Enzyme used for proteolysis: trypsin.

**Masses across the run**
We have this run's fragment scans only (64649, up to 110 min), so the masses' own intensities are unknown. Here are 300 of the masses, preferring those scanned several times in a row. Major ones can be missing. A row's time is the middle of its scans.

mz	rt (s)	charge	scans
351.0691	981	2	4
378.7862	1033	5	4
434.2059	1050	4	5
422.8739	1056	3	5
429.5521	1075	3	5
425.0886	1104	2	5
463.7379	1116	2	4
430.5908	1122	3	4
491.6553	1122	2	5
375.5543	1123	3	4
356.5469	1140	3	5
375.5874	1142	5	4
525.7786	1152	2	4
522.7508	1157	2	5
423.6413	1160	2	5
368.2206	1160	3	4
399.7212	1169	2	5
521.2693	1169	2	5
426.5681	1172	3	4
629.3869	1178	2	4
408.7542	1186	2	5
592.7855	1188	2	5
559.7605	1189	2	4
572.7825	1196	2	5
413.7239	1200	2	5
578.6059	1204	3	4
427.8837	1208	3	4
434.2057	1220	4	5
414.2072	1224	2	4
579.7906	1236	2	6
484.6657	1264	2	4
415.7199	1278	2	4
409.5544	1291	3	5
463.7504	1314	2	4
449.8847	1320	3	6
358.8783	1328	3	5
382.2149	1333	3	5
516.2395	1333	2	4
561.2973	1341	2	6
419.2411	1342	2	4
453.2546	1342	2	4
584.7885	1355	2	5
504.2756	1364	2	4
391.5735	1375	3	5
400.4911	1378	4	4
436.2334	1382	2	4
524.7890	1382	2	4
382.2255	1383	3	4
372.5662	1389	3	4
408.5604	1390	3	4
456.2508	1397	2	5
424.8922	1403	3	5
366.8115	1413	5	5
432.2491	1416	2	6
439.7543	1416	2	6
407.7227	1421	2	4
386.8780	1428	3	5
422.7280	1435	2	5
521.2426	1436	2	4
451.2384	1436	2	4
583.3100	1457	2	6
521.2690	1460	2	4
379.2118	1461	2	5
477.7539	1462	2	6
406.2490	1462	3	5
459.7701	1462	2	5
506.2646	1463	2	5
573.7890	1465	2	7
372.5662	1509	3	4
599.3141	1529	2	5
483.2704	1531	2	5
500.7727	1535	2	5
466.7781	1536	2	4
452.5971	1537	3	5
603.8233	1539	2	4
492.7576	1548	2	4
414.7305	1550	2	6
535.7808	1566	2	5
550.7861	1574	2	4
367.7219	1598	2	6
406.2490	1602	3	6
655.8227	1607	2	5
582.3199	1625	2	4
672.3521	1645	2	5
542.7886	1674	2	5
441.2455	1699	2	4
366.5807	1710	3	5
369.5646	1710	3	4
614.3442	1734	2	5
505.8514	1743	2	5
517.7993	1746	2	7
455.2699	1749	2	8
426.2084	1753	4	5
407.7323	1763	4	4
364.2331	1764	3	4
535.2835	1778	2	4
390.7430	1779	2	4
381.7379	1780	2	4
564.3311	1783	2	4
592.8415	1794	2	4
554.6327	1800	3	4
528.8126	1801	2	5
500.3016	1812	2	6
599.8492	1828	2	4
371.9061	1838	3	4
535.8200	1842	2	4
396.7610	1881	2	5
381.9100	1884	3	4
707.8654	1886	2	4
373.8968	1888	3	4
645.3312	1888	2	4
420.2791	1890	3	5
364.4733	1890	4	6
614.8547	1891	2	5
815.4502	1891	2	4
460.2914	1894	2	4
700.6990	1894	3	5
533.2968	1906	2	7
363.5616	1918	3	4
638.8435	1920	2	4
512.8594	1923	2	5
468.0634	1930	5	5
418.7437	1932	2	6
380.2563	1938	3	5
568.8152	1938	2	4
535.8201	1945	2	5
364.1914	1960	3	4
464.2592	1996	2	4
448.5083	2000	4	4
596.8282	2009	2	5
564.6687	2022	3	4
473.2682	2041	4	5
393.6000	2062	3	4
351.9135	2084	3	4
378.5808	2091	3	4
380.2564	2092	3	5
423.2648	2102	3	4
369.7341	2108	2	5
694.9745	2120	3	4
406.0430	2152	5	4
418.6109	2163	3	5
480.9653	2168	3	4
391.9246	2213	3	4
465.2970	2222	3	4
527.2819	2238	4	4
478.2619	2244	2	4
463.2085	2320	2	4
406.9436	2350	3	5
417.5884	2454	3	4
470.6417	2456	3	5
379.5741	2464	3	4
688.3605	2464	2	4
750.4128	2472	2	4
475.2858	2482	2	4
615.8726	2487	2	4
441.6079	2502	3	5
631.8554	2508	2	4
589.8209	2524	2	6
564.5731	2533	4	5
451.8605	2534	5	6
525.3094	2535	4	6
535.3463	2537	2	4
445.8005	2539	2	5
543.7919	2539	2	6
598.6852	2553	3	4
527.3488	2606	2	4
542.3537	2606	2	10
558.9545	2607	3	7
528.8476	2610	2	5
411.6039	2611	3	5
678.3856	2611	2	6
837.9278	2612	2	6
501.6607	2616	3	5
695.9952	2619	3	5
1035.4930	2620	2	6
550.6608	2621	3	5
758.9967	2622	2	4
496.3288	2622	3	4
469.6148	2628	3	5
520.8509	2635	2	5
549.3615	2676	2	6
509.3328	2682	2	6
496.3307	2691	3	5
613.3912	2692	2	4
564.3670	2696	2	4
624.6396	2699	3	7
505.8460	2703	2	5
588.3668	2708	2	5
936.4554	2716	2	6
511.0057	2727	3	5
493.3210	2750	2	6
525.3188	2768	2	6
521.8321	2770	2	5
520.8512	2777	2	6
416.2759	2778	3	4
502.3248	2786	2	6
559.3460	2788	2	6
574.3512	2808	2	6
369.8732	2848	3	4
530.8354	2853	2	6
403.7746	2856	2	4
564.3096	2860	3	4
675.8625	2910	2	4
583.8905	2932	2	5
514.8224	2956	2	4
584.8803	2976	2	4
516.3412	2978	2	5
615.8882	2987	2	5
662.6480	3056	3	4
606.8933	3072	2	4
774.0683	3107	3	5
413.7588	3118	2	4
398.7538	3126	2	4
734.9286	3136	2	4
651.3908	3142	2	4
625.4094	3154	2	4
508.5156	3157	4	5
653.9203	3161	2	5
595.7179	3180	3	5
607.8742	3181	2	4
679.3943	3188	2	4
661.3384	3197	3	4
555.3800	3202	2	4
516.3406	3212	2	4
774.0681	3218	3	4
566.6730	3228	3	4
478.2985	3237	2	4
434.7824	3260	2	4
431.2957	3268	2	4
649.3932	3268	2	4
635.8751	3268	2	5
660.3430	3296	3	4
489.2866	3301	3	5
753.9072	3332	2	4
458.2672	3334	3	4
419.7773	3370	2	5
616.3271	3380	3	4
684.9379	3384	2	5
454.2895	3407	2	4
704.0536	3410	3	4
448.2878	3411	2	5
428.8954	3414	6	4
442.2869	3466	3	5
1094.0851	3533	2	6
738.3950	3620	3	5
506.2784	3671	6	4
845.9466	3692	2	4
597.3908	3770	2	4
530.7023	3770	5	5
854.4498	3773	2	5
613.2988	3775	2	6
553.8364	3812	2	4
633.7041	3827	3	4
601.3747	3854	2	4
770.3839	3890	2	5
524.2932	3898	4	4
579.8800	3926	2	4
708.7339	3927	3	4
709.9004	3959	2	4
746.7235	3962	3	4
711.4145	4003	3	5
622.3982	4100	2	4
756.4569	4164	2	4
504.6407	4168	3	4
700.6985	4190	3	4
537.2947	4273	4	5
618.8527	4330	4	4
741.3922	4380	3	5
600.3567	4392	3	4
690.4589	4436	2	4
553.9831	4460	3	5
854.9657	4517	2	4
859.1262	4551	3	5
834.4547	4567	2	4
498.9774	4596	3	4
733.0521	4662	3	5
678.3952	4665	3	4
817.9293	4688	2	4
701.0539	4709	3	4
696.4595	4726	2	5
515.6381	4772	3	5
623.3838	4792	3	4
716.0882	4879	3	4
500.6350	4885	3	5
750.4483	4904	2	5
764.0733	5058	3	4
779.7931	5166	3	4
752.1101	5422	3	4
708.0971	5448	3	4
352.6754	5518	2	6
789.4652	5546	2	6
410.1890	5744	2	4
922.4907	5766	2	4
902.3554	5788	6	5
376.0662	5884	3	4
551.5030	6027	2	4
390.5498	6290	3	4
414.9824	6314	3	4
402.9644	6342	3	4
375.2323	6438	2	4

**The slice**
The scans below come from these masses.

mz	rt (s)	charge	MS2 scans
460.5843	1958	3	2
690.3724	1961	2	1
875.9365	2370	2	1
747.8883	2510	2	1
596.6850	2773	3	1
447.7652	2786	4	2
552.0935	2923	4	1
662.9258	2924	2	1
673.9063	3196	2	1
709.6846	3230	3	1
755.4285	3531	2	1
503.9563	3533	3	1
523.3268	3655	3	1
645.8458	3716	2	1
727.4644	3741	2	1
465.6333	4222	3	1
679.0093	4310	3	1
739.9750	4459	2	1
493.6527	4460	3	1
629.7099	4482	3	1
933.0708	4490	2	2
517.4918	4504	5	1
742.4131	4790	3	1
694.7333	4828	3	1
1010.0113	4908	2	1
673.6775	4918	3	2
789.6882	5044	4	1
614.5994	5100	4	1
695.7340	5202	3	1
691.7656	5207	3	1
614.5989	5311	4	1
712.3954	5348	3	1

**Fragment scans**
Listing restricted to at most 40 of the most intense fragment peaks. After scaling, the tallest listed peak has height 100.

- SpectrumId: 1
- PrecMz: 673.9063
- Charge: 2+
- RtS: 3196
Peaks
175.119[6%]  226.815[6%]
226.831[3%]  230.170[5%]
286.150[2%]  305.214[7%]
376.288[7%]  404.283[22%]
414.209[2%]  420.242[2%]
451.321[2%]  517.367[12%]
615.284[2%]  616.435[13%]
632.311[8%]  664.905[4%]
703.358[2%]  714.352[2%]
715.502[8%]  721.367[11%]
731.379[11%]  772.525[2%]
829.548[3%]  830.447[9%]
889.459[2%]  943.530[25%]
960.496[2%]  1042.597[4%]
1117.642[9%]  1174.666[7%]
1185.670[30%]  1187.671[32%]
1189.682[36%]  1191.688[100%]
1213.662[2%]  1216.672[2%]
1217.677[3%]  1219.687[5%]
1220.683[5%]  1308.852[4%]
Annotated peaks: 175.119 y1 +R; 632.311 y7; 731.379 y8 +V; 830.447 y9 +V; 943.530 y10 +L; 404.283 b1 +[TMTpro]-V; 517.367 b2 +L; 616.435 b3 +V; 715.502 b4 +V; 772.525 b5 +G; 829.548 b6 +G; 286.150 y3-NH3; 414.209 y4-NH3; 615.284 y7-NH3; 714.352 y8-NH3; 376.288 a1; 664.905 precursor-H2O 2+; 305.214 whole tag
Proposed peptide: [TMTpro]-VLVVGGSQGAR
Certainty: almost certain

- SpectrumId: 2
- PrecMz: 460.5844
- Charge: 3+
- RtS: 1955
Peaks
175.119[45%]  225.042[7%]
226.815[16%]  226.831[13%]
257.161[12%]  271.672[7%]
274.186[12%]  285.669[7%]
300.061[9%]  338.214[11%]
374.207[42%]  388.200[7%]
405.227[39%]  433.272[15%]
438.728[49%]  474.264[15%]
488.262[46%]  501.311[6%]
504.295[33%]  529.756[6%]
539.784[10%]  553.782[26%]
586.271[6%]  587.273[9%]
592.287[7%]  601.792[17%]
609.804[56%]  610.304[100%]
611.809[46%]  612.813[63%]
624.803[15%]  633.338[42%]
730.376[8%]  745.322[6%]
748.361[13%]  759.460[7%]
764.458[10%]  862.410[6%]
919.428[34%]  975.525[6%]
Annotated peaks: 175.119 y1 +R; 274.186 y2 +V; 405.227 y3 +M; 504.295 y4 +V; 633.338 y5 +E; 748.361 y6 +D; 862.410 y7 +N; 919.428 y8 +G; 374.207 b4 2+; 438.728 b5 2+ +E; 975.525 b6 +V; 488.262 b6 2+; 553.782 b7 2+ +M; 257.161 y2-NH3; 388.200 y3-NH3; 501.311 b2-NH3; 730.376 b4-NH3
Proposed peptide: [TMTpro]-RGNDEVMVR
Certainty: almost certain

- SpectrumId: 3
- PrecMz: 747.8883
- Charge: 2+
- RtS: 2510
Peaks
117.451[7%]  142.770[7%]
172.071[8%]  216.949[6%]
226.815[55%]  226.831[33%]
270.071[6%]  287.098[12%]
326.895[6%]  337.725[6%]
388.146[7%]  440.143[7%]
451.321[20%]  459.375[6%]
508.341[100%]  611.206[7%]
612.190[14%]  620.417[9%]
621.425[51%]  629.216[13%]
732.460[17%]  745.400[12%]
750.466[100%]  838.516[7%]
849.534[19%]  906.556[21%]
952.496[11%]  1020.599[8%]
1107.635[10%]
Annotated peaks: 451.321 y1 +K[TMTpro]; 508.341 y2 +G; 621.425 y3 +L; 750.466 y4 +E; 849.534 y5 +V; 906.556 y6 +G; 1020.599 y7 +N; 1107.635 y8 +S; 172.071 b2 +NG; 287.098 b3 +D; 388.146 b4 +T; 732.460 y4-H2O; 270.071 b3-NH3; 629.216 b7-NH3
Proposed peptide: NGDTSNGVELGK[TMTpro]
Certainty: almost certain

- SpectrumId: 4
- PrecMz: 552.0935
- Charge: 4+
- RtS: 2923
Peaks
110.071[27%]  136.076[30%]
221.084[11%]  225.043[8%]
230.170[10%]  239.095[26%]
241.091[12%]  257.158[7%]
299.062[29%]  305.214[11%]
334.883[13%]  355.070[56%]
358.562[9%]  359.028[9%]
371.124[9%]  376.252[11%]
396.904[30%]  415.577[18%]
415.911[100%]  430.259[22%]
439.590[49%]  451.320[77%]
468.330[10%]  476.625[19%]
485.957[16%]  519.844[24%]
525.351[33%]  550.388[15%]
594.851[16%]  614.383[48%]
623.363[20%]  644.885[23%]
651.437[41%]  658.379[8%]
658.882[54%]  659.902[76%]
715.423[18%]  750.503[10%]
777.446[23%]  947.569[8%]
Annotated peaks: 451.320 y1 +K[TMTpro]; 550.388 y2 +V; 651.437 y3 +T; 750.503 y4 +V; 468.330 b3 2+ +[TMTpro]-K[TMTpro]VV; 525.351 b4 2+ +N; 659.902 b7 2+ +PGD; 485.957 b8 3+ +H; 110.071 immonium H; 305.214 whole tag
Proposed peptide: [TMTpro]-K[TMTpro]VVNPGDHVTVK[TMTpro]
Certainty: almost certain

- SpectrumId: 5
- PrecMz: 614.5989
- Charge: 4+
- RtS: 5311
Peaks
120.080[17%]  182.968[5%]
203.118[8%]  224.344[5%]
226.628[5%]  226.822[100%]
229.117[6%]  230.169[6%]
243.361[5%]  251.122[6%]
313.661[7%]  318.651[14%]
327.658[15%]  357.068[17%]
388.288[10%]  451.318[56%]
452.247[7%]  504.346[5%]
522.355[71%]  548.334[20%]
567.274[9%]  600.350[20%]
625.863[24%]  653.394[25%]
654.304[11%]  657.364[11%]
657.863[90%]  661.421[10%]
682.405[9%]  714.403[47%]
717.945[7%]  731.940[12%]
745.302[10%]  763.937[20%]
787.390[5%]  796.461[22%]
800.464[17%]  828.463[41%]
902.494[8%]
Annotated peaks: 451.318 y1 +K[TMTpro]; 522.355 y2 +A; 653.394 y3 +M; 800.464 y4 +F; 452.247 b1 +[TMTpro]-M[Oxidation]; 567.274 b2 +D; 654.304 b3 +S; 600.350 b5 2+ +LK[TMTpro]; 657.863 b6 2+ +D; 714.403 b7 2+ +L; 763.937 b8 2+ +V; 828.463 b9 2+ +E; 504.346 y2-H2O; 229.117 internal-DL; 548.334 internal-K[TMTpro]D; 661.421 internal-LK[TMTpro]D; 120.080 immonium F
Proposed peptide: [TMTpro]-M[Oxidation]DSLK[TMTpro]DLVEFMAK[TMTpro]
Certainty: almost certain

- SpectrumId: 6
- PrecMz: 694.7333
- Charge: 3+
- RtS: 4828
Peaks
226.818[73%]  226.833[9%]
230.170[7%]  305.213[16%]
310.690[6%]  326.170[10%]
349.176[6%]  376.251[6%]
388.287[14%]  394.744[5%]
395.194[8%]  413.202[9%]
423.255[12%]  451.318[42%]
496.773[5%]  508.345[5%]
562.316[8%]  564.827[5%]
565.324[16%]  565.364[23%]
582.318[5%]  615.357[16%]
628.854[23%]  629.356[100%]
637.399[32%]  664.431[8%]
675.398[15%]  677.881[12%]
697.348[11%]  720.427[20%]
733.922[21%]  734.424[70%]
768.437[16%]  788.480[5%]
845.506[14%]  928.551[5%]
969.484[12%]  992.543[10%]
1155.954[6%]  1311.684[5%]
Annotated peaks: 451.318 y1 +K[TMTpro]; 508.345 y2 +G; 565.364 y3 +G; 664.431 y4 +V; 376.251 b1 +[TMTpro]-A; 562.316 b3 +GE; 675.398 b4 +L; 788.480 b5 +I; 845.506 b6 +G; 992.543 b7 +M[Oxidation]; 305.213 whole tag
Proposed peptide: [TMTpro]-AGELIGM[Oxidation]VAQQVGGK[TMTpro]
Certainty: almost certain

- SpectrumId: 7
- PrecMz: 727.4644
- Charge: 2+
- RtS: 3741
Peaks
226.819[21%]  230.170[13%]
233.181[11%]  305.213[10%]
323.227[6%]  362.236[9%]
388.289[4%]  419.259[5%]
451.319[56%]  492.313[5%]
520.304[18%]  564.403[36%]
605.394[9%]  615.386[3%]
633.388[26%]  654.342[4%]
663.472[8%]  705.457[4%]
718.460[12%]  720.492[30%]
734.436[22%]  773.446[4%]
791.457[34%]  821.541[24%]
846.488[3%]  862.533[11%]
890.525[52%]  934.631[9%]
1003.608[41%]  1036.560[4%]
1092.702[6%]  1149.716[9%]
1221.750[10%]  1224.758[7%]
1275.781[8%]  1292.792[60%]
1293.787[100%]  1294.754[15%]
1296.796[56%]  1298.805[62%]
Annotated peaks: 451.319 y1 +K[TMTpro]; 564.403 y2 +I; 663.472 y3 +V; 720.492 y4 +G; 821.541 y5 +T; 934.631 y6 +L; 1092.702 y8 +GT; 362.236 b1 +[TMTpro]-G; 419.259 b2 +G; 520.304 b3 +T; 633.388 b4 +L; 734.436 b5 +T; 791.457 b6 +G; 890.525 b7 +V; 1003.608 b8 +I; 773.446 b6-H2O; 492.313 a3; 605.394 a4; 862.533 a7; 718.460 precursor-H2O 2+; 305.213 whole tag
Proposed peptide: [TMTpro]-GGTLTGVIK[TMTpro]
Certainty: almost certain

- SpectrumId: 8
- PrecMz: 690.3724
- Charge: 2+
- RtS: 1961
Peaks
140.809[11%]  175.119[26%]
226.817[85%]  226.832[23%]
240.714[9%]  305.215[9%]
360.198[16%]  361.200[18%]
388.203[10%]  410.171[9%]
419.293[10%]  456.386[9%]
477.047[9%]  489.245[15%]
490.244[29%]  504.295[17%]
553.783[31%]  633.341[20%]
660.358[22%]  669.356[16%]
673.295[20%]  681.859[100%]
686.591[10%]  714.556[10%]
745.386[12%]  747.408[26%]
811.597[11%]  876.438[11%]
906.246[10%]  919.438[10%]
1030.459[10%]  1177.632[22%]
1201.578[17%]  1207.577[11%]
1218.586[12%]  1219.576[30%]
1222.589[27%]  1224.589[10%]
Same neutral mass as scan 2, at another charge and at about the same time. Recurring here: scan 2's b7 2+, y1, y4, y5 and y8.
Annotated peaks: 175.119 y1 +R; 504.295 y4 +VMV; 633.341 y5 +E; 919.438 y8 +GND; 747.408 b4; 553.783 b7 2+ +EVM; 388.203 y3-NH3; 681.859 precursor-NH3 2+; 305.215 whole tag
Proposed peptide: [TMTpro]-RGNDEVMVR
Certainty: almost certain

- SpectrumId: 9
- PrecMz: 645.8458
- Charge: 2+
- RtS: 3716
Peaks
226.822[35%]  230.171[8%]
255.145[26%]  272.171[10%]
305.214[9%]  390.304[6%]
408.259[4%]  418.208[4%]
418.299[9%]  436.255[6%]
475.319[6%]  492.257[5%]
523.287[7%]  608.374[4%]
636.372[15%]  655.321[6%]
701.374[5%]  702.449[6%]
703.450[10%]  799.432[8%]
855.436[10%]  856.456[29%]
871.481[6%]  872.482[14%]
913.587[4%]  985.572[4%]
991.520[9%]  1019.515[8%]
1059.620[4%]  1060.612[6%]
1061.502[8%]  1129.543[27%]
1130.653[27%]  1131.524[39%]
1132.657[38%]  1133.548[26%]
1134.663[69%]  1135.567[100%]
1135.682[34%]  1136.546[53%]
Annotated peaks: 272.171 y2 +PR; 492.257 y4 +GY; 655.321 y5 +Y; 855.436 y7 +SL; 436.255 b1 +[TMTpro]-M; 523.287 b2 +S; 636.372 b3 +L; 799.432 b4 +Y; 856.456 b5 +G; 1019.515 b6 +Y; 255.145 y2-NH3; 418.208 y3-NH3; 408.259 a1; 608.374 a3; 991.520 a6; 305.214 whole tag
Proposed peptide: [TMTpro]-MSLYGYPR
Certainty: almost certain

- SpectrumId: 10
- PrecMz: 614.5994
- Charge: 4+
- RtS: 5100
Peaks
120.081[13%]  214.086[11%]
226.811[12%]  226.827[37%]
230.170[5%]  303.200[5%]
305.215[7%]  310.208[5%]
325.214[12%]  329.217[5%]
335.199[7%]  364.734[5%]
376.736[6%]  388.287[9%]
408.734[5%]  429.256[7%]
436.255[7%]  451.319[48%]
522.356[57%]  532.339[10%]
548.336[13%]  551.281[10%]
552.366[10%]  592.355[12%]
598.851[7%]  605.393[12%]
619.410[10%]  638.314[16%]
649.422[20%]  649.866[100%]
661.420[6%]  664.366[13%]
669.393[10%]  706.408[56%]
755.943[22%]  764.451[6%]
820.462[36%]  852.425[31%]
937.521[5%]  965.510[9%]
Annotated peaks: 451.319 y1 +K[TMTpro]; 522.356 y2 +A; 669.393 y3 +M[Oxidation]; 335.199 y3 2+; 408.734 y4 2+ +F; 436.255 b1 +[TMTpro]-M; 551.281 b2 +D; 638.314 b3 +S; 592.355 b5 2+ +LK[TMTpro]; 649.866 b6 2+ +D; 706.408 b7 2+ +L; 755.943 b8 2+ +V; 820.462 b9 2+ +E; 605.393 y3-CH4SO; 303.200 y3-CH4SO 2+; 376.736 y4-CH4SO 2+; 548.336 internal-K[TMTpro]D; 661.420 internal-LK[TMTpro]D; 120.081 immonium F; 305.215 whole tag
Proposed peptide: [TMTpro]-MDSLK[TMTpro]DLVEFM[Oxidation]AK[TMTpro]
Certainty: almost certain

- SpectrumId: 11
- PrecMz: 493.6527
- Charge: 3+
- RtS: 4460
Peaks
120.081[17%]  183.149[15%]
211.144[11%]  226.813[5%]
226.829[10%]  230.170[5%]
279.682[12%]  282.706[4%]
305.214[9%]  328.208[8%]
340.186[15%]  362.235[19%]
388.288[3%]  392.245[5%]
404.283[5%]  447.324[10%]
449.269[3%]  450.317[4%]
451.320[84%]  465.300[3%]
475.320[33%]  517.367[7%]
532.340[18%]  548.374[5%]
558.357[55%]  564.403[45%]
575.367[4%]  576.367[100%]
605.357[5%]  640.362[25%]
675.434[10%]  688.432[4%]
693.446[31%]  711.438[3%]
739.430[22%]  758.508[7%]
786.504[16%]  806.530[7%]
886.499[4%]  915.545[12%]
Annotated peaks: 451.320 y1 +K[TMTpro]; 564.403 y2 +L; 282.706 y2 2+; 693.446 y3 +E; 806.530 y4 +L; 362.235 b1 +[TMTpro]-G; 475.320 b2 +I; 576.367 b3 +T; 786.504 b5 +PL; 915.545 b6 +E; 675.434 y3-H2O; 558.357 b3-H2O; 447.324 a2; 548.374 a3; 758.508 a5; 183.149 internal-PL-CO; 211.144 internal-PL; 340.186 internal-PLE; 305.214 whole tag
Proposed peptide: [TMTpro]-GITPLELK[TMTpro]
Certainty: almost certain

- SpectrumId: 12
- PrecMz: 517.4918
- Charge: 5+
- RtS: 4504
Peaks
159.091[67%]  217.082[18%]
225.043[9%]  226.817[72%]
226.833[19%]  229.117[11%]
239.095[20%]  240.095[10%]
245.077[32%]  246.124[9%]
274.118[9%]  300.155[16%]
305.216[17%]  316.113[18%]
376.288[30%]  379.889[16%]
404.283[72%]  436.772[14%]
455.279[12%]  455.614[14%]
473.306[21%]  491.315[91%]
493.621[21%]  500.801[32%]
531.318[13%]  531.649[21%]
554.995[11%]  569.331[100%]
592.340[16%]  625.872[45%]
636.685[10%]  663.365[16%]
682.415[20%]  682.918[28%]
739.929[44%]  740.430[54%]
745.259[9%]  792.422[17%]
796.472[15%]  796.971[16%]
Annotated peaks: 436.772 y4 2+; 500.801 y5 2+ +Q; 569.331 y6 2+ +H; 379.889 y6 3+; 625.872 y7 2+ +I; 682.415 y8 2+ +L; 455.279 y8 3+; 739.929 y9 2+ +D; 493.621 y9 3+; 796.472 y10 2+ +L; 531.318 y10 3+; 554.995 y11 3+ +A; 404.283 b1 +[TMTpro]-V; 491.315 b2 +S; 792.422 b4 +WD; 473.306 b2-H2O; 376.288 a1; 217.082 internal-DE-CO; 229.117 internal-LD; 245.077 internal-DE; 246.124 internal-SW-CO; 274.118 internal-SW; 300.155 internal-ALD; 316.113 internal-DEA; 159.091 immonium W; 305.216 whole tag; 455.614 y8 3+ M+1; 531.649 y10 3+ M+1; 682.918 y8 2+ M+1; 740.430 y9 2+ M+1; 796.971 y10 2+ M+1
Proposed peptide: [TMTpro]-VSWDEALDLIHQQHK[TMTpro]R
Certainty: almost certain

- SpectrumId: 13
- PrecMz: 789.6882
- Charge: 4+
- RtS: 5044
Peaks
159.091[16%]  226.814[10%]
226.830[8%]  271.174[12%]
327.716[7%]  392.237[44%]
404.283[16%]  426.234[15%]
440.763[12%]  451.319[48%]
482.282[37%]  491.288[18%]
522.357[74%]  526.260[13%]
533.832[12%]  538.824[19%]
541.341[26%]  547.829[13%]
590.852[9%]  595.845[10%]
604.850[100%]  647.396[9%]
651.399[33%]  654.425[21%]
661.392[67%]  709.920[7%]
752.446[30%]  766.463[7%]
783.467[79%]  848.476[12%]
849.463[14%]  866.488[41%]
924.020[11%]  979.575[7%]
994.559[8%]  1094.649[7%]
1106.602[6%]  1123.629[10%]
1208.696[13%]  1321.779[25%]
Annotated peaks: 451.319 y1 +K[TMTpro]; 522.357 y2 +A; 651.399 y3 +E; 752.446 y4 +T; 866.488 y5 +N; 979.575 y6 +I; 1123.629 y8 +GS; 404.283 b1 +[TMTpro]-V; 541.341 b2 +H; 271.174 b2 2+; 654.425 b3 +L; 327.716 b3 2+; 783.467 b4 +E; 392.237 b4 2+; 440.763 b5 2+ +P; 491.288 b6 2+ +T; 1094.649 b7 +I; 547.829 b7 2+; 1208.696 b8 +N; 604.850 b8 2+; 1321.779 b9 +L; 661.392 b9 2+; 709.920 b10 2+ +P; 766.463 b11 2+ +L; 924.020 b14 2+ +SNN; 848.476 y5-H2O; 849.463 y5-NH3; 1106.602 y8-NH3; 482.282 b6-H2O 2+; 538.824 b7-H2O 2+; 595.845 b8-H2O 2+; 426.234 internal-PTIN; 526.260 internal-PLSNN; 159.091 immonium W
Proposed peptide: [TMTpro]-VHLEPTINLPLSNNWGSINTEAK[TMTpro]
Certainty: almost certain

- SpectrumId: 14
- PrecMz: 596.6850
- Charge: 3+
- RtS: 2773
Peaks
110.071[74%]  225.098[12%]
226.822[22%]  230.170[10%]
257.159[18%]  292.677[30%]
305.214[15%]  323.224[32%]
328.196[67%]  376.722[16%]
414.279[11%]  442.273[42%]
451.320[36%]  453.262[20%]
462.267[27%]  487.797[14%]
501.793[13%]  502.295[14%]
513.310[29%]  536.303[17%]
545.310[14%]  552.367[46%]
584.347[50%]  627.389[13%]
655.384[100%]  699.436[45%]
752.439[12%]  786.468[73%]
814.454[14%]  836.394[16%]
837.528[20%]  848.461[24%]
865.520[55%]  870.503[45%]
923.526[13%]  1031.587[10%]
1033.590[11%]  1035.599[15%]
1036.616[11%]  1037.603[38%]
Annotated peaks: 451.320 y1 +K[TMTpro]; 552.367 y2 +T; 699.436 y3 +F; 786.468 y4 +S; 923.526 y5 +H; 462.267 y5 2+; 1036.616 y6 +L; 442.273 b1 +[TMTpro]-H; 513.310 b2 +A; 257.159 b2 2+; 584.347 b3 +A; 292.677 b3 2+; 655.384 b4 +A; 328.196 b4 2+; 752.439 b5 +P; 376.722 b5 2+; 865.520 b6 +L; 501.793 b7 2+ +H; 545.310 b8 2+ +S; 453.262 y5-H2O 2+; 536.303 b8-H2O 2+; 414.279 a1; 627.389 a4; 837.528 a6; 225.098 internal-HS; 110.071 immonium H; 305.214 whole tag; 502.295 b7 2+ M+1
Proposed peptide: [TMTpro]-HAAAPLHSFTK[TMTpro]
Certainty: almost certain

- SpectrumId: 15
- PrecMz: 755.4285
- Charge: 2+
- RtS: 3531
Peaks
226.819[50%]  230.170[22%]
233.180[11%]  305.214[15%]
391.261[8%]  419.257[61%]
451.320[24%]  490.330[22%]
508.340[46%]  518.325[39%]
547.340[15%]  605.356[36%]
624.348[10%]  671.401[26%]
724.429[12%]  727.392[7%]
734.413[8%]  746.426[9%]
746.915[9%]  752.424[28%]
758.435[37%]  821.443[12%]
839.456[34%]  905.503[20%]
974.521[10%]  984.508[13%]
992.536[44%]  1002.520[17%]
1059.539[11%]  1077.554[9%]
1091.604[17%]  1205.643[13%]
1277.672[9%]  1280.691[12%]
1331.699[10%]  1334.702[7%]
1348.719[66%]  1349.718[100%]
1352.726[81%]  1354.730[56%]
Annotated peaks: 451.320 y1 +K[TMTpro]; 508.340 y2 +G; 671.401 y3 +Y; 758.435 y4 +S; 905.503 y5 +F; 992.536 y6 +S; 1091.604 y7 +V; 419.257 b1 +[TMTpro]-N; 518.325 b2 +V; 605.356 b3 +S; 752.424 b4 +F; 839.456 b5 +S; 1002.520 b6 +Y; 1059.539 b7 +G; 974.521 y6-H2O; 734.413 b4-H2O; 821.443 b5-H2O; 984.508 b6-H2O; 391.261 a1; 490.330 a2; 724.429 a4; 746.426 precursor-H2O 2+; 746.915 precursor-NH3 2+; 305.214 whole tag
Proposed peptide: [TMTpro]-NVSFSYGK[TMTpro]
Certainty: almost certain

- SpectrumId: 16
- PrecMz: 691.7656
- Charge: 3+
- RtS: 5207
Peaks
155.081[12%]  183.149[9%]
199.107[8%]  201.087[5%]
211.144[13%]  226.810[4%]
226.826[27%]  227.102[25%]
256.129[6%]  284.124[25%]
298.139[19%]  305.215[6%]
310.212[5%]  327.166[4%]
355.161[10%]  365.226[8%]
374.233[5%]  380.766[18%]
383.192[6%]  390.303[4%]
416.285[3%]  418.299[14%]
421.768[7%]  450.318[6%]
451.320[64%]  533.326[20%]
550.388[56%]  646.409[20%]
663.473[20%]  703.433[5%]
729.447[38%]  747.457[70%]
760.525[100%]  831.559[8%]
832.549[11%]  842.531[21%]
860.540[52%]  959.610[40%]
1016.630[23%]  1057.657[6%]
Annotated peaks: 451.320 y1 +K[TMTpro]; 550.388 y2 +V; 663.473 y3 +L; 760.525 y4 +P; 380.766 y4 2+; 831.559 y5 +A; 416.285 y5 2+; 1057.657 y7 +PE; 418.299 b1 +[TMTpro]-I; 533.326 b2 +D; 646.409 b3 +L; 747.457 b4 +T; 860.540 b5 +I; 959.610 b6 +V; 1016.630 b7 +G; 729.447 b4-H2O; 842.531 b5-H2O; 390.303 a1; 832.549 a5; 155.081 internal-GP; 183.149 internal-PL-CO; 199.107 internal-PE-CO; 201.087 internal-EA; 211.144 internal-PL; 227.102 internal-PE; 284.124 internal-GPE; 298.139 internal-PEA; 310.212 internal-PLV; 355.161 internal-GPEA; 383.192 internal-VGPE; 305.215 whole tag
Proposed peptide: [TMTpro]-IDLTIVGPEAPLVK[TMTpro]
Certainty: almost certain

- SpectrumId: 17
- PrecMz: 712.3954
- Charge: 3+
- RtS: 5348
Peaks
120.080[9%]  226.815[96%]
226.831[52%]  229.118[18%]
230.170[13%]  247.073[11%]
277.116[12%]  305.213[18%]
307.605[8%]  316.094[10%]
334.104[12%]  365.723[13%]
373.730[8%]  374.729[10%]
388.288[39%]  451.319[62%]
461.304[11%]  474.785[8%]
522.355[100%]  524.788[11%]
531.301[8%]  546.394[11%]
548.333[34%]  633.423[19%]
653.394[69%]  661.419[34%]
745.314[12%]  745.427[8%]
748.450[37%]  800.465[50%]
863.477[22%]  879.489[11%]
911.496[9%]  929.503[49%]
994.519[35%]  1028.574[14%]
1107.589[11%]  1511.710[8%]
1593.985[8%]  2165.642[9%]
Compared with scan 5, the neutral mass is about 320.20 Da lighter. Shared peaks include that scan's y1, y2, y3 and y4. Shifted by that mass: that scan's b2 to 247.073, b3 to 334.104.
Annotated peaks: 451.319 y1 +K[TMTpro]; 522.355 y2 +A; 653.394 y3 +M; 800.465 y4 +F; 929.503 y5 +E; 1028.574 y6 +V; 247.073 b2 +MD; 334.104 b3 +S; 879.489 b5 +LK[TMTpro]; 994.519 b6 +D; 1107.589 b7 +L; 911.496 y5-H2O; 316.094 b3-H2O; 229.118 internal-DL; 277.116 internal-EF; 546.394 internal-LK[TMTpro]; 548.333 internal-K[TMTpro]D; 633.423 internal-SLK[TMTpro]; 661.419 internal-LK[TMTpro]D; 748.450 internal-DSLK[TMTpro]; 120.080 immonium F; 305.213 whole tag
Proposed peptide: MDSLK[TMTpro]DLVEFMAK[TMTpro]
Certainty: almost certain

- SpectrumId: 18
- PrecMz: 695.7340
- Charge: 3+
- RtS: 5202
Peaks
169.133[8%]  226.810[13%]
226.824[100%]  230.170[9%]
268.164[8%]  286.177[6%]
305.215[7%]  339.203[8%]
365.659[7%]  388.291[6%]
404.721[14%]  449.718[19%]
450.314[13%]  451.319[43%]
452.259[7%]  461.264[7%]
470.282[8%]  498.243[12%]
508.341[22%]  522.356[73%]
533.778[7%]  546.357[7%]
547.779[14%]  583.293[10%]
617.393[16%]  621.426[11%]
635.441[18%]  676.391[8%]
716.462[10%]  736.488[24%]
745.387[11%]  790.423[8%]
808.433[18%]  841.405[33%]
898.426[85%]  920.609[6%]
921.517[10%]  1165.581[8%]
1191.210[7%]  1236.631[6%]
Annotated peaks: 451.319 y1 +K[TMTpro]; 522.356 y2 +A; 635.441 y3 +I; 736.488 y4 +T; 920.609 y6 +AI; 841.405 b4; 898.426 b5 +G; 1165.581 b8 +PVA; 1236.631 b9 +A; 268.164 internal-PVA; 286.177 internal-AIT; 339.203 internal-PVAA; 305.215 whole tag
Proposed peptide: [TMTpro]-EEMFGPVAAITIAK[TMTpro]
Certainty: almost certain

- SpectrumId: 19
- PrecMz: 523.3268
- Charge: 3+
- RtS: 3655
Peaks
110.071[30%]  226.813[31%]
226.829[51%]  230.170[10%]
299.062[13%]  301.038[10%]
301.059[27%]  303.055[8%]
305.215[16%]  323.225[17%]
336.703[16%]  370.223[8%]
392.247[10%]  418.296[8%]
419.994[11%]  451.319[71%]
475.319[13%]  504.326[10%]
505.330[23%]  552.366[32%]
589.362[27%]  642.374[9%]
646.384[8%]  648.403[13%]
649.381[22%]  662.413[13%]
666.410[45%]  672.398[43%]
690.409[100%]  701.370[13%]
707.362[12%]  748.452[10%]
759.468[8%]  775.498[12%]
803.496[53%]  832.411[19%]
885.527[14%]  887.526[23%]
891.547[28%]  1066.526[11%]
Annotated peaks: 451.319 y1 +K[TMTpro]; 552.366 y2 +T; 666.410 y3 +N; 475.319 b2 +[TMTpro]-GL; 589.362 b4 +GG; 690.409 b5 +T; 803.496 b6 +L; 648.403 y3-H2O; 649.381 y3-NH3; 748.452 y4-NH3; 672.398 b5-H2O; 662.413 a5; 775.498 a6; 305.215 whole tag
Proposed peptide: [TMTpro]-GLGGTLVNTK[TMTpro]
Certainty: almost certain

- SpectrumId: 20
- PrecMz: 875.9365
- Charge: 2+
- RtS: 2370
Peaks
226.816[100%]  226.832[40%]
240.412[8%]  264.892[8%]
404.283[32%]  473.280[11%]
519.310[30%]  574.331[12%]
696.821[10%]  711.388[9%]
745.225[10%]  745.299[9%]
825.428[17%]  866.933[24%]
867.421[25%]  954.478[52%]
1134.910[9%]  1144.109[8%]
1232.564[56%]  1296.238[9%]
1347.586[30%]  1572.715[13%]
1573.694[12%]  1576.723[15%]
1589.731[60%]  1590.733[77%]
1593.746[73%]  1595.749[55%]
Annotated peaks: 473.280 y5; 574.331 y6 +T; 711.388 y7 +H; 825.428 y8 +N; 954.478 y9 +E; 1232.564 y11 +YD; 1347.586 y12 +D; 404.283 b1 +[TMTpro]-V; 519.310 b2 +D; 696.821 b10 2+; 866.933 precursor-H2O 2+; 867.421 precursor-NH3 2+
Proposed peptide: [TMTpro]-VDYDENHTGGAIR
Certainty: almost certain

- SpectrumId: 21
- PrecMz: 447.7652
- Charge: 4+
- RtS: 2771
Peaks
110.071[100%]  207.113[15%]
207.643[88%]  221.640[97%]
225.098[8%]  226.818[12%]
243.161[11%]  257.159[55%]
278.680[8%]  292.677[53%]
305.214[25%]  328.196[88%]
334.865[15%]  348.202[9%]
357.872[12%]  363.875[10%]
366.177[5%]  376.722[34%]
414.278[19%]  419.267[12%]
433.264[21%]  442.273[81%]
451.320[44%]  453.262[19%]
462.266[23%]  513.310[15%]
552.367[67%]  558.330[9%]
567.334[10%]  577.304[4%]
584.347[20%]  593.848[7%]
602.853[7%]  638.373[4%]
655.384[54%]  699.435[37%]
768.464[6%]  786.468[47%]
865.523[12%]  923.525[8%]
Same neutral mass as scan 14, at another charge and at about the same time. The peaks in common include that scan's b5 2+, b6, y1, y2, y3, y4, y5 and y5 2+.
Annotated peaks: 451.320 y1 +K[TMTpro]; 552.367 y2 +T; 699.435 y3 +F; 786.468 y4 +S; 923.525 y5 +H; 462.266 y5 2+; 567.334 y7 2+ +PL; 602.853 y8 2+ +A; 638.373 y9 2+ +A; 442.273 b1 +[TMTpro]-H; 221.640 b1 2+; 513.310 b2 +A; 257.159 b2 2+; 584.347 b3 +A; 292.677 b3 2+; 655.384 b4 +A; 328.196 b4 2+; 376.722 b5 2+ +P; 865.523 b6 +L; 433.264 b6 2+; 334.865 b7 3+ +H; 363.875 b8 3+ +S; 768.464 y4-H2O; 453.262 y5-H2O 2+; 558.330 y7-H2O 2+; 593.848 y8-H2O 2+; 414.278 a1; 225.098 internal-HS; 348.202 internal-PLH; 110.071 immonium H; 305.214 whole tag
Proposed peptide: [TMTpro]-HAAAPLHSFTK[TMTpro]
Certainty: almost certain

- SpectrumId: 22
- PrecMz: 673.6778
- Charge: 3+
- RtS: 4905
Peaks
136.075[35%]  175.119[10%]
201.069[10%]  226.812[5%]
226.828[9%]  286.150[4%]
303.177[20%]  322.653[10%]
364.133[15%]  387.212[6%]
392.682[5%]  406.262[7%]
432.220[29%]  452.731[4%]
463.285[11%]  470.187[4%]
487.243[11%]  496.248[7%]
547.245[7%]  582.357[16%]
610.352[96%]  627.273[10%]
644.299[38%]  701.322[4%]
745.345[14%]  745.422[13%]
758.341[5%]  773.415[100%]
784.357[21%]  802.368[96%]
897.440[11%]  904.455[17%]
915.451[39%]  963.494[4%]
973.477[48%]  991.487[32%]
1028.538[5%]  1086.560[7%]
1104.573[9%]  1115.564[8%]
Annotated peaks: 175.119 y1 +R; 303.177 y2 +Q; 432.220 y3 +E; 547.245 y4 +D; 644.299 y5 +P; 322.653 y5 2+; 745.345 y6 +T; 802.368 y7 +G; 915.451 y8 +I; 1028.538 y9 +L; 1115.564 y10 +S; 406.262 b1 +[TMTpro]-T; 463.285 b2 +G; 610.352 b3 +F; 773.415 b4 +Y; 904.455 b5 +M; 991.487 b6 +S; 1104.573 b7 +L; 286.150 y2-NH3; 627.273 y5-NH3; 784.357 y7-H2O; 392.682 y7-H2O 2+; 897.440 y8-H2O; 973.477 b6-H2O; 1086.560 b7-H2O; 582.357 a3; 745.422 a4; 963.494 a6; 470.187 internal-PDEQ; 136.075 immonium Y
Proposed peptide: [TMTpro]-TGFYMSLIGTPDEQR
Certainty: almost certain

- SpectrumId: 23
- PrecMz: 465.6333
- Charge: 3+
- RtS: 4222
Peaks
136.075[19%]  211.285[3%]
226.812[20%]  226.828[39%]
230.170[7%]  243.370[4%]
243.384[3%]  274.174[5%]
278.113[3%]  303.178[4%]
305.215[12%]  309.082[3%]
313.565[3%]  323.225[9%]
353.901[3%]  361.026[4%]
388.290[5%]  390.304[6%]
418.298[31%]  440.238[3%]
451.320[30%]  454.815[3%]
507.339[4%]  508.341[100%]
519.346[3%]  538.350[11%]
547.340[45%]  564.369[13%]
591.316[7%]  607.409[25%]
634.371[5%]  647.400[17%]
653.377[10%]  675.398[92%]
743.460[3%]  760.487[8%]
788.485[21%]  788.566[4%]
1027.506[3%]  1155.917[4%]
Annotated peaks: 451.320 y1 +K[TMTpro]; 508.341 y2 +G; 607.409 y3 +V; 418.298 b1 +[TMTpro]-L; 547.340 b2 +E; 675.398 b3 +Q; 788.485 b4 +L; 390.304 a1; 519.346 a2; 647.400 a3; 760.487 a4; 305.215 whole tag
Proposed peptide: [TMTpro]-LEQLVGK[TMTpro]
Certainty: almost certain

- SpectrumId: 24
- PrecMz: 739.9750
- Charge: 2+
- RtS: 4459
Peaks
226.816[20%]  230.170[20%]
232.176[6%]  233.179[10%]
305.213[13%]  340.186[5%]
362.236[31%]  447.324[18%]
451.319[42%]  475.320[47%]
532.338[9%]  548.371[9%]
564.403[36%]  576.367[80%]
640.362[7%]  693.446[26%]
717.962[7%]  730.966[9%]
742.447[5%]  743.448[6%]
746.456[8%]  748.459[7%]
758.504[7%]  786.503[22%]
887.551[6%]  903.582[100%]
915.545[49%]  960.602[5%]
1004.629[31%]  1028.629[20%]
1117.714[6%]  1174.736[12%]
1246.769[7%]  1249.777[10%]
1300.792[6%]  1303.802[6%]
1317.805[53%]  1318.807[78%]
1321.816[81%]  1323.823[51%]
The same neutral mass as scan 11, in a different charge state and at about the same time. Recurring here: that scan's b1, b2, b3, b5, b6, y1, y2 and y3.
Annotated peaks: 451.319 y1 +K[TMTpro]; 564.403 y2 +L; 693.446 y3 +E; 903.582 y5 +PL; 1004.629 y6 +T; 1117.714 y7 +I; 362.236 b1 +[TMTpro]-G; 475.320 b2 +I; 576.367 b3 +T; 786.503 b5 +PL; 915.545 b6 +E; 1028.629 b7 +L; 447.324 a2; 548.371 a3; 758.504 a5; 887.551 a6; 730.966 precursor-H2O 2+; 340.186 internal-PLE; 305.213 whole tag
Proposed peptide: [TMTpro]-GITPLELK[TMTpro]
Certainty: almost certain

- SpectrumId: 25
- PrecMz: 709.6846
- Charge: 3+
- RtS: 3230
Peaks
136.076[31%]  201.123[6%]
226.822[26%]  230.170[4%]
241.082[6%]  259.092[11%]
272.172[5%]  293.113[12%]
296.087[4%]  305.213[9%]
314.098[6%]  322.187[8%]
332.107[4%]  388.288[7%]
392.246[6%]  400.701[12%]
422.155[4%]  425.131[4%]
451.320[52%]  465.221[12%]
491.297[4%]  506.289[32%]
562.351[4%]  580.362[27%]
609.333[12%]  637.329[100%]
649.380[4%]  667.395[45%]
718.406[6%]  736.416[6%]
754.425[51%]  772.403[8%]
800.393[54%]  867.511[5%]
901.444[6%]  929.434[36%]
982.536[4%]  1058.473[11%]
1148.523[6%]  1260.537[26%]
Annotated peaks: 451.320 y1 +K[TMTpro]; 580.362 y2 +E; 667.395 y3 +S; 754.425 y4 +S; 867.511 y5 +L; 982.536 y6 +D; 392.246 b1 +[TMTpro]-S; 506.289 b2 +N; 637.329 b3 +M; 800.393 b4 +Y; 929.434 b5 +E; 1058.473 b6 +E; 1260.537 b8 +SD; 562.351 y2-H2O; 649.380 y3-H2O; 736.416 y4-H2O; 609.333 a3; 772.403 a4; 901.444 a5; 201.123 internal-LS; 241.082 internal-EE-H2O; 259.092 internal-EE; 293.113 internal-YE; 314.098 internal-ESD-H2O; 332.107 internal-ESD; 422.155 internal-YEE; 136.076 immonium Y; 305.213 whole tag
Proposed peptide: [TMTpro]-SNMYEESDLSSEK[TMTpro]
Certainty: almost certain

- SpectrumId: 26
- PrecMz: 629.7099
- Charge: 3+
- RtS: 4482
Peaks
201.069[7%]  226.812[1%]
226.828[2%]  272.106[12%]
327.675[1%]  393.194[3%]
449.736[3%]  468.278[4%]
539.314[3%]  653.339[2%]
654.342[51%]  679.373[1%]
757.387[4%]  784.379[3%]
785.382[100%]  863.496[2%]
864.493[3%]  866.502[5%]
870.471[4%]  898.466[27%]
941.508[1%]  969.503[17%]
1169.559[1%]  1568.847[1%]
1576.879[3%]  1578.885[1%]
Annotated peaks: nothing assigned
Proposed peptide: [TMTpro]-ALGANLVLTEGAK[TMTpro] + a sodium ion in place of a proton (+21.982 Da) (site open)
Certainty: about even

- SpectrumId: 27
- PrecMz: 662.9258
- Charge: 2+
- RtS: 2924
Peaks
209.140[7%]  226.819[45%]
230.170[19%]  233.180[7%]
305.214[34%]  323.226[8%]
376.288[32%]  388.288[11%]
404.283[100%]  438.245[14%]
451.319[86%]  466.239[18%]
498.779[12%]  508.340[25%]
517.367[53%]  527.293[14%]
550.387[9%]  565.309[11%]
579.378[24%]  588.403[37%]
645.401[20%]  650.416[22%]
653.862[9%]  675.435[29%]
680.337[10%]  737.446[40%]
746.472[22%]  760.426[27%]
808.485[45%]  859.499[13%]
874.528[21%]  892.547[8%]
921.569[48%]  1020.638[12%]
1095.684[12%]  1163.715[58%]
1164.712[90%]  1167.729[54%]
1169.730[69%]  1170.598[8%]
Annotated peaks: 451.319 y1 +K[TMTpro]; 579.378 y2 +Q; 650.416 y3 +A; 737.446 y4 +S; 808.485 y5 +A; 921.569 y6 +I; 404.283 b1 +[TMTpro]-V; 517.367 b2 +I; 588.403 b3 +A; 675.435 b4 +S; 746.472 b5 +A; 874.528 b6 +Q; 376.288 a1; 305.214 whole tag
Proposed peptide: [TMTpro]-VIASAQK[TMTpro]
Certainty: almost certain

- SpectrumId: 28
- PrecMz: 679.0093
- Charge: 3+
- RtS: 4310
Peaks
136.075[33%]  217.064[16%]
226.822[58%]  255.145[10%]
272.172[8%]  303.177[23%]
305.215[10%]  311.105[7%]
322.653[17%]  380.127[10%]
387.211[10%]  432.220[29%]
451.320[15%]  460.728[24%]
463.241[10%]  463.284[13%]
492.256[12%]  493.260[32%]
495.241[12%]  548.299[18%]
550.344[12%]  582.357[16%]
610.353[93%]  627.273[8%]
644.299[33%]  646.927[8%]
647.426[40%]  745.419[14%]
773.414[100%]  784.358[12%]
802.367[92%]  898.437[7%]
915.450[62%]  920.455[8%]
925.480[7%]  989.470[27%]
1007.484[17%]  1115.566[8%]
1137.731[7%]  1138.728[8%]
Compared with scan 22, the neutral mass is about 15.99 Da heavier. The peaks in common include scan 22's b4, y2, y3, y5, y5 2+, y7, y8 and y10. Moved by the same mass: that scan's b5 to 920.455, b6 to 1007.484.
Annotated peaks: 303.177 y2 +QR; 432.220 y3 +E; 644.299 y5 +PD; 322.653 y5 2+; 802.367 y7 +GT; 915.450 y8 +I; 1115.566 y10 +SL; 463.284 b2 +[TMTpro]-TG; 610.353 b3 +F; 773.414 b4 +Y; 920.455 b5 +M[Oxidation]; 1007.484 b6 +S; 627.273 y5-NH3; 784.358 y7-H2O; 989.470 b6-H2O; 582.357 a3; 745.419 a4; 311.105 internal-YM[Oxidation]; 136.075 immonium Y; 305.215 whole tag
Proposed peptide: [TMTpro]-TGFYM[Oxidation]SLIGTPDEQR
Certainty: almost certain

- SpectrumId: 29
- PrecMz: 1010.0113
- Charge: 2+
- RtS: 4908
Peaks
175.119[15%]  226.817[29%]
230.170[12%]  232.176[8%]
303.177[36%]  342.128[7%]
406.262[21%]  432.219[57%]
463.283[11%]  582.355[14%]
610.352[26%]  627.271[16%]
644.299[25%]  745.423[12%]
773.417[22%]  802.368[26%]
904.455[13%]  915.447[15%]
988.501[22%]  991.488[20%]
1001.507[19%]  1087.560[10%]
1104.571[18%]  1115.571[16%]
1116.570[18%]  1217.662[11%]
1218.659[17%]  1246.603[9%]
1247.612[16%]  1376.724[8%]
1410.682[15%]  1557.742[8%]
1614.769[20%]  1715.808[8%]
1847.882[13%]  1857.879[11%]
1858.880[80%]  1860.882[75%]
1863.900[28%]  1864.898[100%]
The same neutral mass as scan 22, at another charge and at about the same time. Shared peaks include that scan's b7, y1, y2, y3, y5, y7, y8 and y10.
Annotated peaks: 175.119 y1 +R; 303.177 y2 +Q; 432.219 y3 +E; 644.299 y5 +PD; 802.368 y7 +GT; 915.447 y8 +I; 1115.571 y10 +SL; 1246.603 y11 +M; 406.262 b1 +[TMTpro]-T; 463.283 b2 +G; 610.352 b3 +F; 773.417 b4 +Y; 904.455 b5 +M; 991.488 b6 +S; 1104.571 b7 +L; 1217.662 b8 +I; 627.271 y5-NH3; 582.355 a3; 745.423 a4; 1001.507 precursor-NH3 2+; 342.128 internal-PDE; 1116.570 y10 M+1
Proposed peptide: [TMTpro]-TGFYMSLIGTPDEQR
Certainty: almost certain

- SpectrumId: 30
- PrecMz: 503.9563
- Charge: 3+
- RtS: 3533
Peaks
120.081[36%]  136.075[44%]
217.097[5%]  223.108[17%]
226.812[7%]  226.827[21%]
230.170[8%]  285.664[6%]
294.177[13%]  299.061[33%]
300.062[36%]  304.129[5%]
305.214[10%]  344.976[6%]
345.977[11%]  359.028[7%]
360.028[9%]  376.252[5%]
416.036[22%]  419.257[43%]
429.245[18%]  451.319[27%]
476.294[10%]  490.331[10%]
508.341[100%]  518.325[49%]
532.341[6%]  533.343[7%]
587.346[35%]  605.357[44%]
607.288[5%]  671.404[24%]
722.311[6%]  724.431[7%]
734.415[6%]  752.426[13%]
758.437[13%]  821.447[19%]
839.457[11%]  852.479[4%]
The same neutral mass as scan 15, at another charge and at about the same time. Recurring here: scan 15's b2, b3, b4, b5, y1, y2, y3 and y4.
Annotated peaks: 451.319 y1 +K[TMTpro]; 508.341 y2 +G; 671.404 y3 +Y; 758.437 y4 +S; 419.257 b1 +[TMTpro]-N; 518.325 b2 +V; 605.357 b3 +S; 752.426 b4 +F; 839.457 b5 +S; 587.346 b3-H2O; 734.415 b4-H2O; 821.447 b5-H2O; 490.331 a2; 724.431 a4; 120.081 immonium F; 136.075 immonium Y; 305.214 whole tag
Proposed peptide: [TMTpro]-NVSFSYGK[TMTpro]
Certainty: almost certain

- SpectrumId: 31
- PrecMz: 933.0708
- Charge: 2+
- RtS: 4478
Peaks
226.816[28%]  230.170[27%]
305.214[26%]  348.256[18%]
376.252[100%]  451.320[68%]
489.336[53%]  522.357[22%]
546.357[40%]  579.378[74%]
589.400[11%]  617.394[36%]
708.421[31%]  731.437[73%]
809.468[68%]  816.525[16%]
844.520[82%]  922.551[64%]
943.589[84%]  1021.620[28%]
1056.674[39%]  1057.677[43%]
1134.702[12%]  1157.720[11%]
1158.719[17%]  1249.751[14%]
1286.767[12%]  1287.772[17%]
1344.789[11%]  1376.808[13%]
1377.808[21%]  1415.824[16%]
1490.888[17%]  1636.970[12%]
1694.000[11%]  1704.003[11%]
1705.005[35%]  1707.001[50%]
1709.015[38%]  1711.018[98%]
Annotated peaks: 451.320 y1 +K[TMTpro]; 522.357 y2 +A; 579.378 y3 +G; 708.421 y4 +E; 809.468 y5 +T; 922.551 y6 +L; 1021.620 y7 +V; 1134.702 y8 +L; 1376.808 y11 +GAN; 376.252 b1 +[TMTpro]-A; 489.336 b2 +L; 546.357 b3 +G; 617.394 b4 +A; 731.437 b5 +N; 844.520 b6 +L; 943.589 b7 +V; 1056.674 b8 +L; 1157.720 b9 +T; 1286.767 b10 +E; 348.256 a1; 589.400 a4; 816.525 a6; 305.214 whole tag; 1057.677 b8 M+1; 1287.772 b10 M+1; 1377.808 y11 M+1
Proposed peptide: [TMTpro]-ALGANLVLTEGAK[TMTpro]
Certainty: almost certain

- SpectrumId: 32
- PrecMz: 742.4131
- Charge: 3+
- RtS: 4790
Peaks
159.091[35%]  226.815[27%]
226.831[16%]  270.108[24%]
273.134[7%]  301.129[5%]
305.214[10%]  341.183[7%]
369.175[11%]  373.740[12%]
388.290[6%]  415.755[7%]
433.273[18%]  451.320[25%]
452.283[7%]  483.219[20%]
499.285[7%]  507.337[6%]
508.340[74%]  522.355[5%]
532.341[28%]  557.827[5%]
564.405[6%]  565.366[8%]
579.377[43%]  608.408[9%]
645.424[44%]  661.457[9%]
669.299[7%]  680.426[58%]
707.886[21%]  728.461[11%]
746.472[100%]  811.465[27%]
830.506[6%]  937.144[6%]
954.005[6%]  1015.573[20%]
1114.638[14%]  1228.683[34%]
Annotated peaks: 451.320 y1 +K[TMTpro]; 508.340 y2 +G; 579.377 y3 +A; 680.426 y4 +T; 811.465 y5 +M; 433.273 b1 +[TMTpro]-Q; 532.341 b2 +V; 645.424 b3 +L; 746.472 b4 +T; 1015.573 b7 +PGD; 1114.638 b8 +V; 1228.683 b9 +N; 728.461 b4-H2O; 270.108 internal-PGD; 273.134 internal-NW-CO; 301.129 internal-NW; 369.175 internal-PGDV; 483.219 internal-PGDVN; 669.299 internal-PGDVNW; 159.091 immonium W; 305.214 whole tag
Proposed peptide: [TMTpro]-QVLTPGDVNWMTAGK[TMTpro]
Certainty: almost certain

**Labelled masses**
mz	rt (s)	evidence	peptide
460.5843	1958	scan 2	[TMTpro]-RGNDEVMVR
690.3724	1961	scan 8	[TMTpro]-RGNDEVMVR
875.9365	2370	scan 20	[TMTpro]-VDYDENHTGGAIR
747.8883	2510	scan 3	NGDTSNGVELGK[TMTpro]
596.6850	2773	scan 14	[TMTpro]-HAAAPLHSFTK[TMTpro]
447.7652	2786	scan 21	[TMTpro]-HAAAPLHSFTK[TMTpro]
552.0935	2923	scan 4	[TMTpro]-K[TMTpro]VVNPGDHVTVK[TMTpro]
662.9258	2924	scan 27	[TMTpro]-VIASAQK[TMTpro]
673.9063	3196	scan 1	[TMTpro]-VLVVGGSQGAR
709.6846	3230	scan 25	[TMTpro]-SNMYEESDLSSEK[TMTpro]
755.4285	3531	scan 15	[TMTpro]-NVSFSYGK[TMTpro]
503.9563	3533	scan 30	[TMTpro]-NVSFSYGK[TMTpro]
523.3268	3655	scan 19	[TMTpro]-GLGGTLVNTK[TMTpro]
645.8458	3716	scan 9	[TMTpro]-MSLYGYPR
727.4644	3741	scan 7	[TMTpro]-GGTLTGVIK[TMTpro]
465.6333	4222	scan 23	[TMTpro]-LEQLVGK[TMTpro]
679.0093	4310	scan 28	[TMTpro]-TGFYM[Oxidation]SLIGTPDEQR
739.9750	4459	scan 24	[TMTpro]-GITPLELK[TMTpro]
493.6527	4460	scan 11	[TMTpro]-GITPLELK[TMTpro]
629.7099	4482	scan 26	[TMTpro]-ALGANLVLTEGAK[TMTpro] plus a sodium ion in place of a proton (+21.982 Da), site not determined (only a guess)
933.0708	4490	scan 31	[TMTpro]-ALGANLVLTEGAK[TMTpro]
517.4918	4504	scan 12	[TMTpro]-VSWDEALDLIHQQHK[TMTpro]R
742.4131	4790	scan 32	[TMTpro]-QVLTPGDVNWMTAGK[TMTpro]
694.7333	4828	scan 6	[TMTpro]-AGELIGM[Oxidation]VAQQVGGK[TMTpro]
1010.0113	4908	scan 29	[TMTpro]-TGFYMSLIGTPDEQR
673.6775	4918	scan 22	[TMTpro]-TGFYMSLIGTPDEQR
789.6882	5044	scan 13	[TMTpro]-VHLEPTINLPLSNNWGSINTEAK[TMTpro]
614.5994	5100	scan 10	[TMTpro]-MDSLK[TMTpro]DLVEFM[Oxidation]AK[TMTpro]
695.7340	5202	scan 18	[TMTpro]-EEMFGPVAAITIAK[TMTpro]
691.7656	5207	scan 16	[TMTpro]-IDLTIVGPEAPLVK[TMTpro]
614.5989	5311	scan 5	[TMTpro]-M[Oxidation]DSLK[TMTpro]DLVEFMAK[TMTpro]
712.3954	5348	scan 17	MDSLK[TMTpro]DLVEFMAK[TMTpro]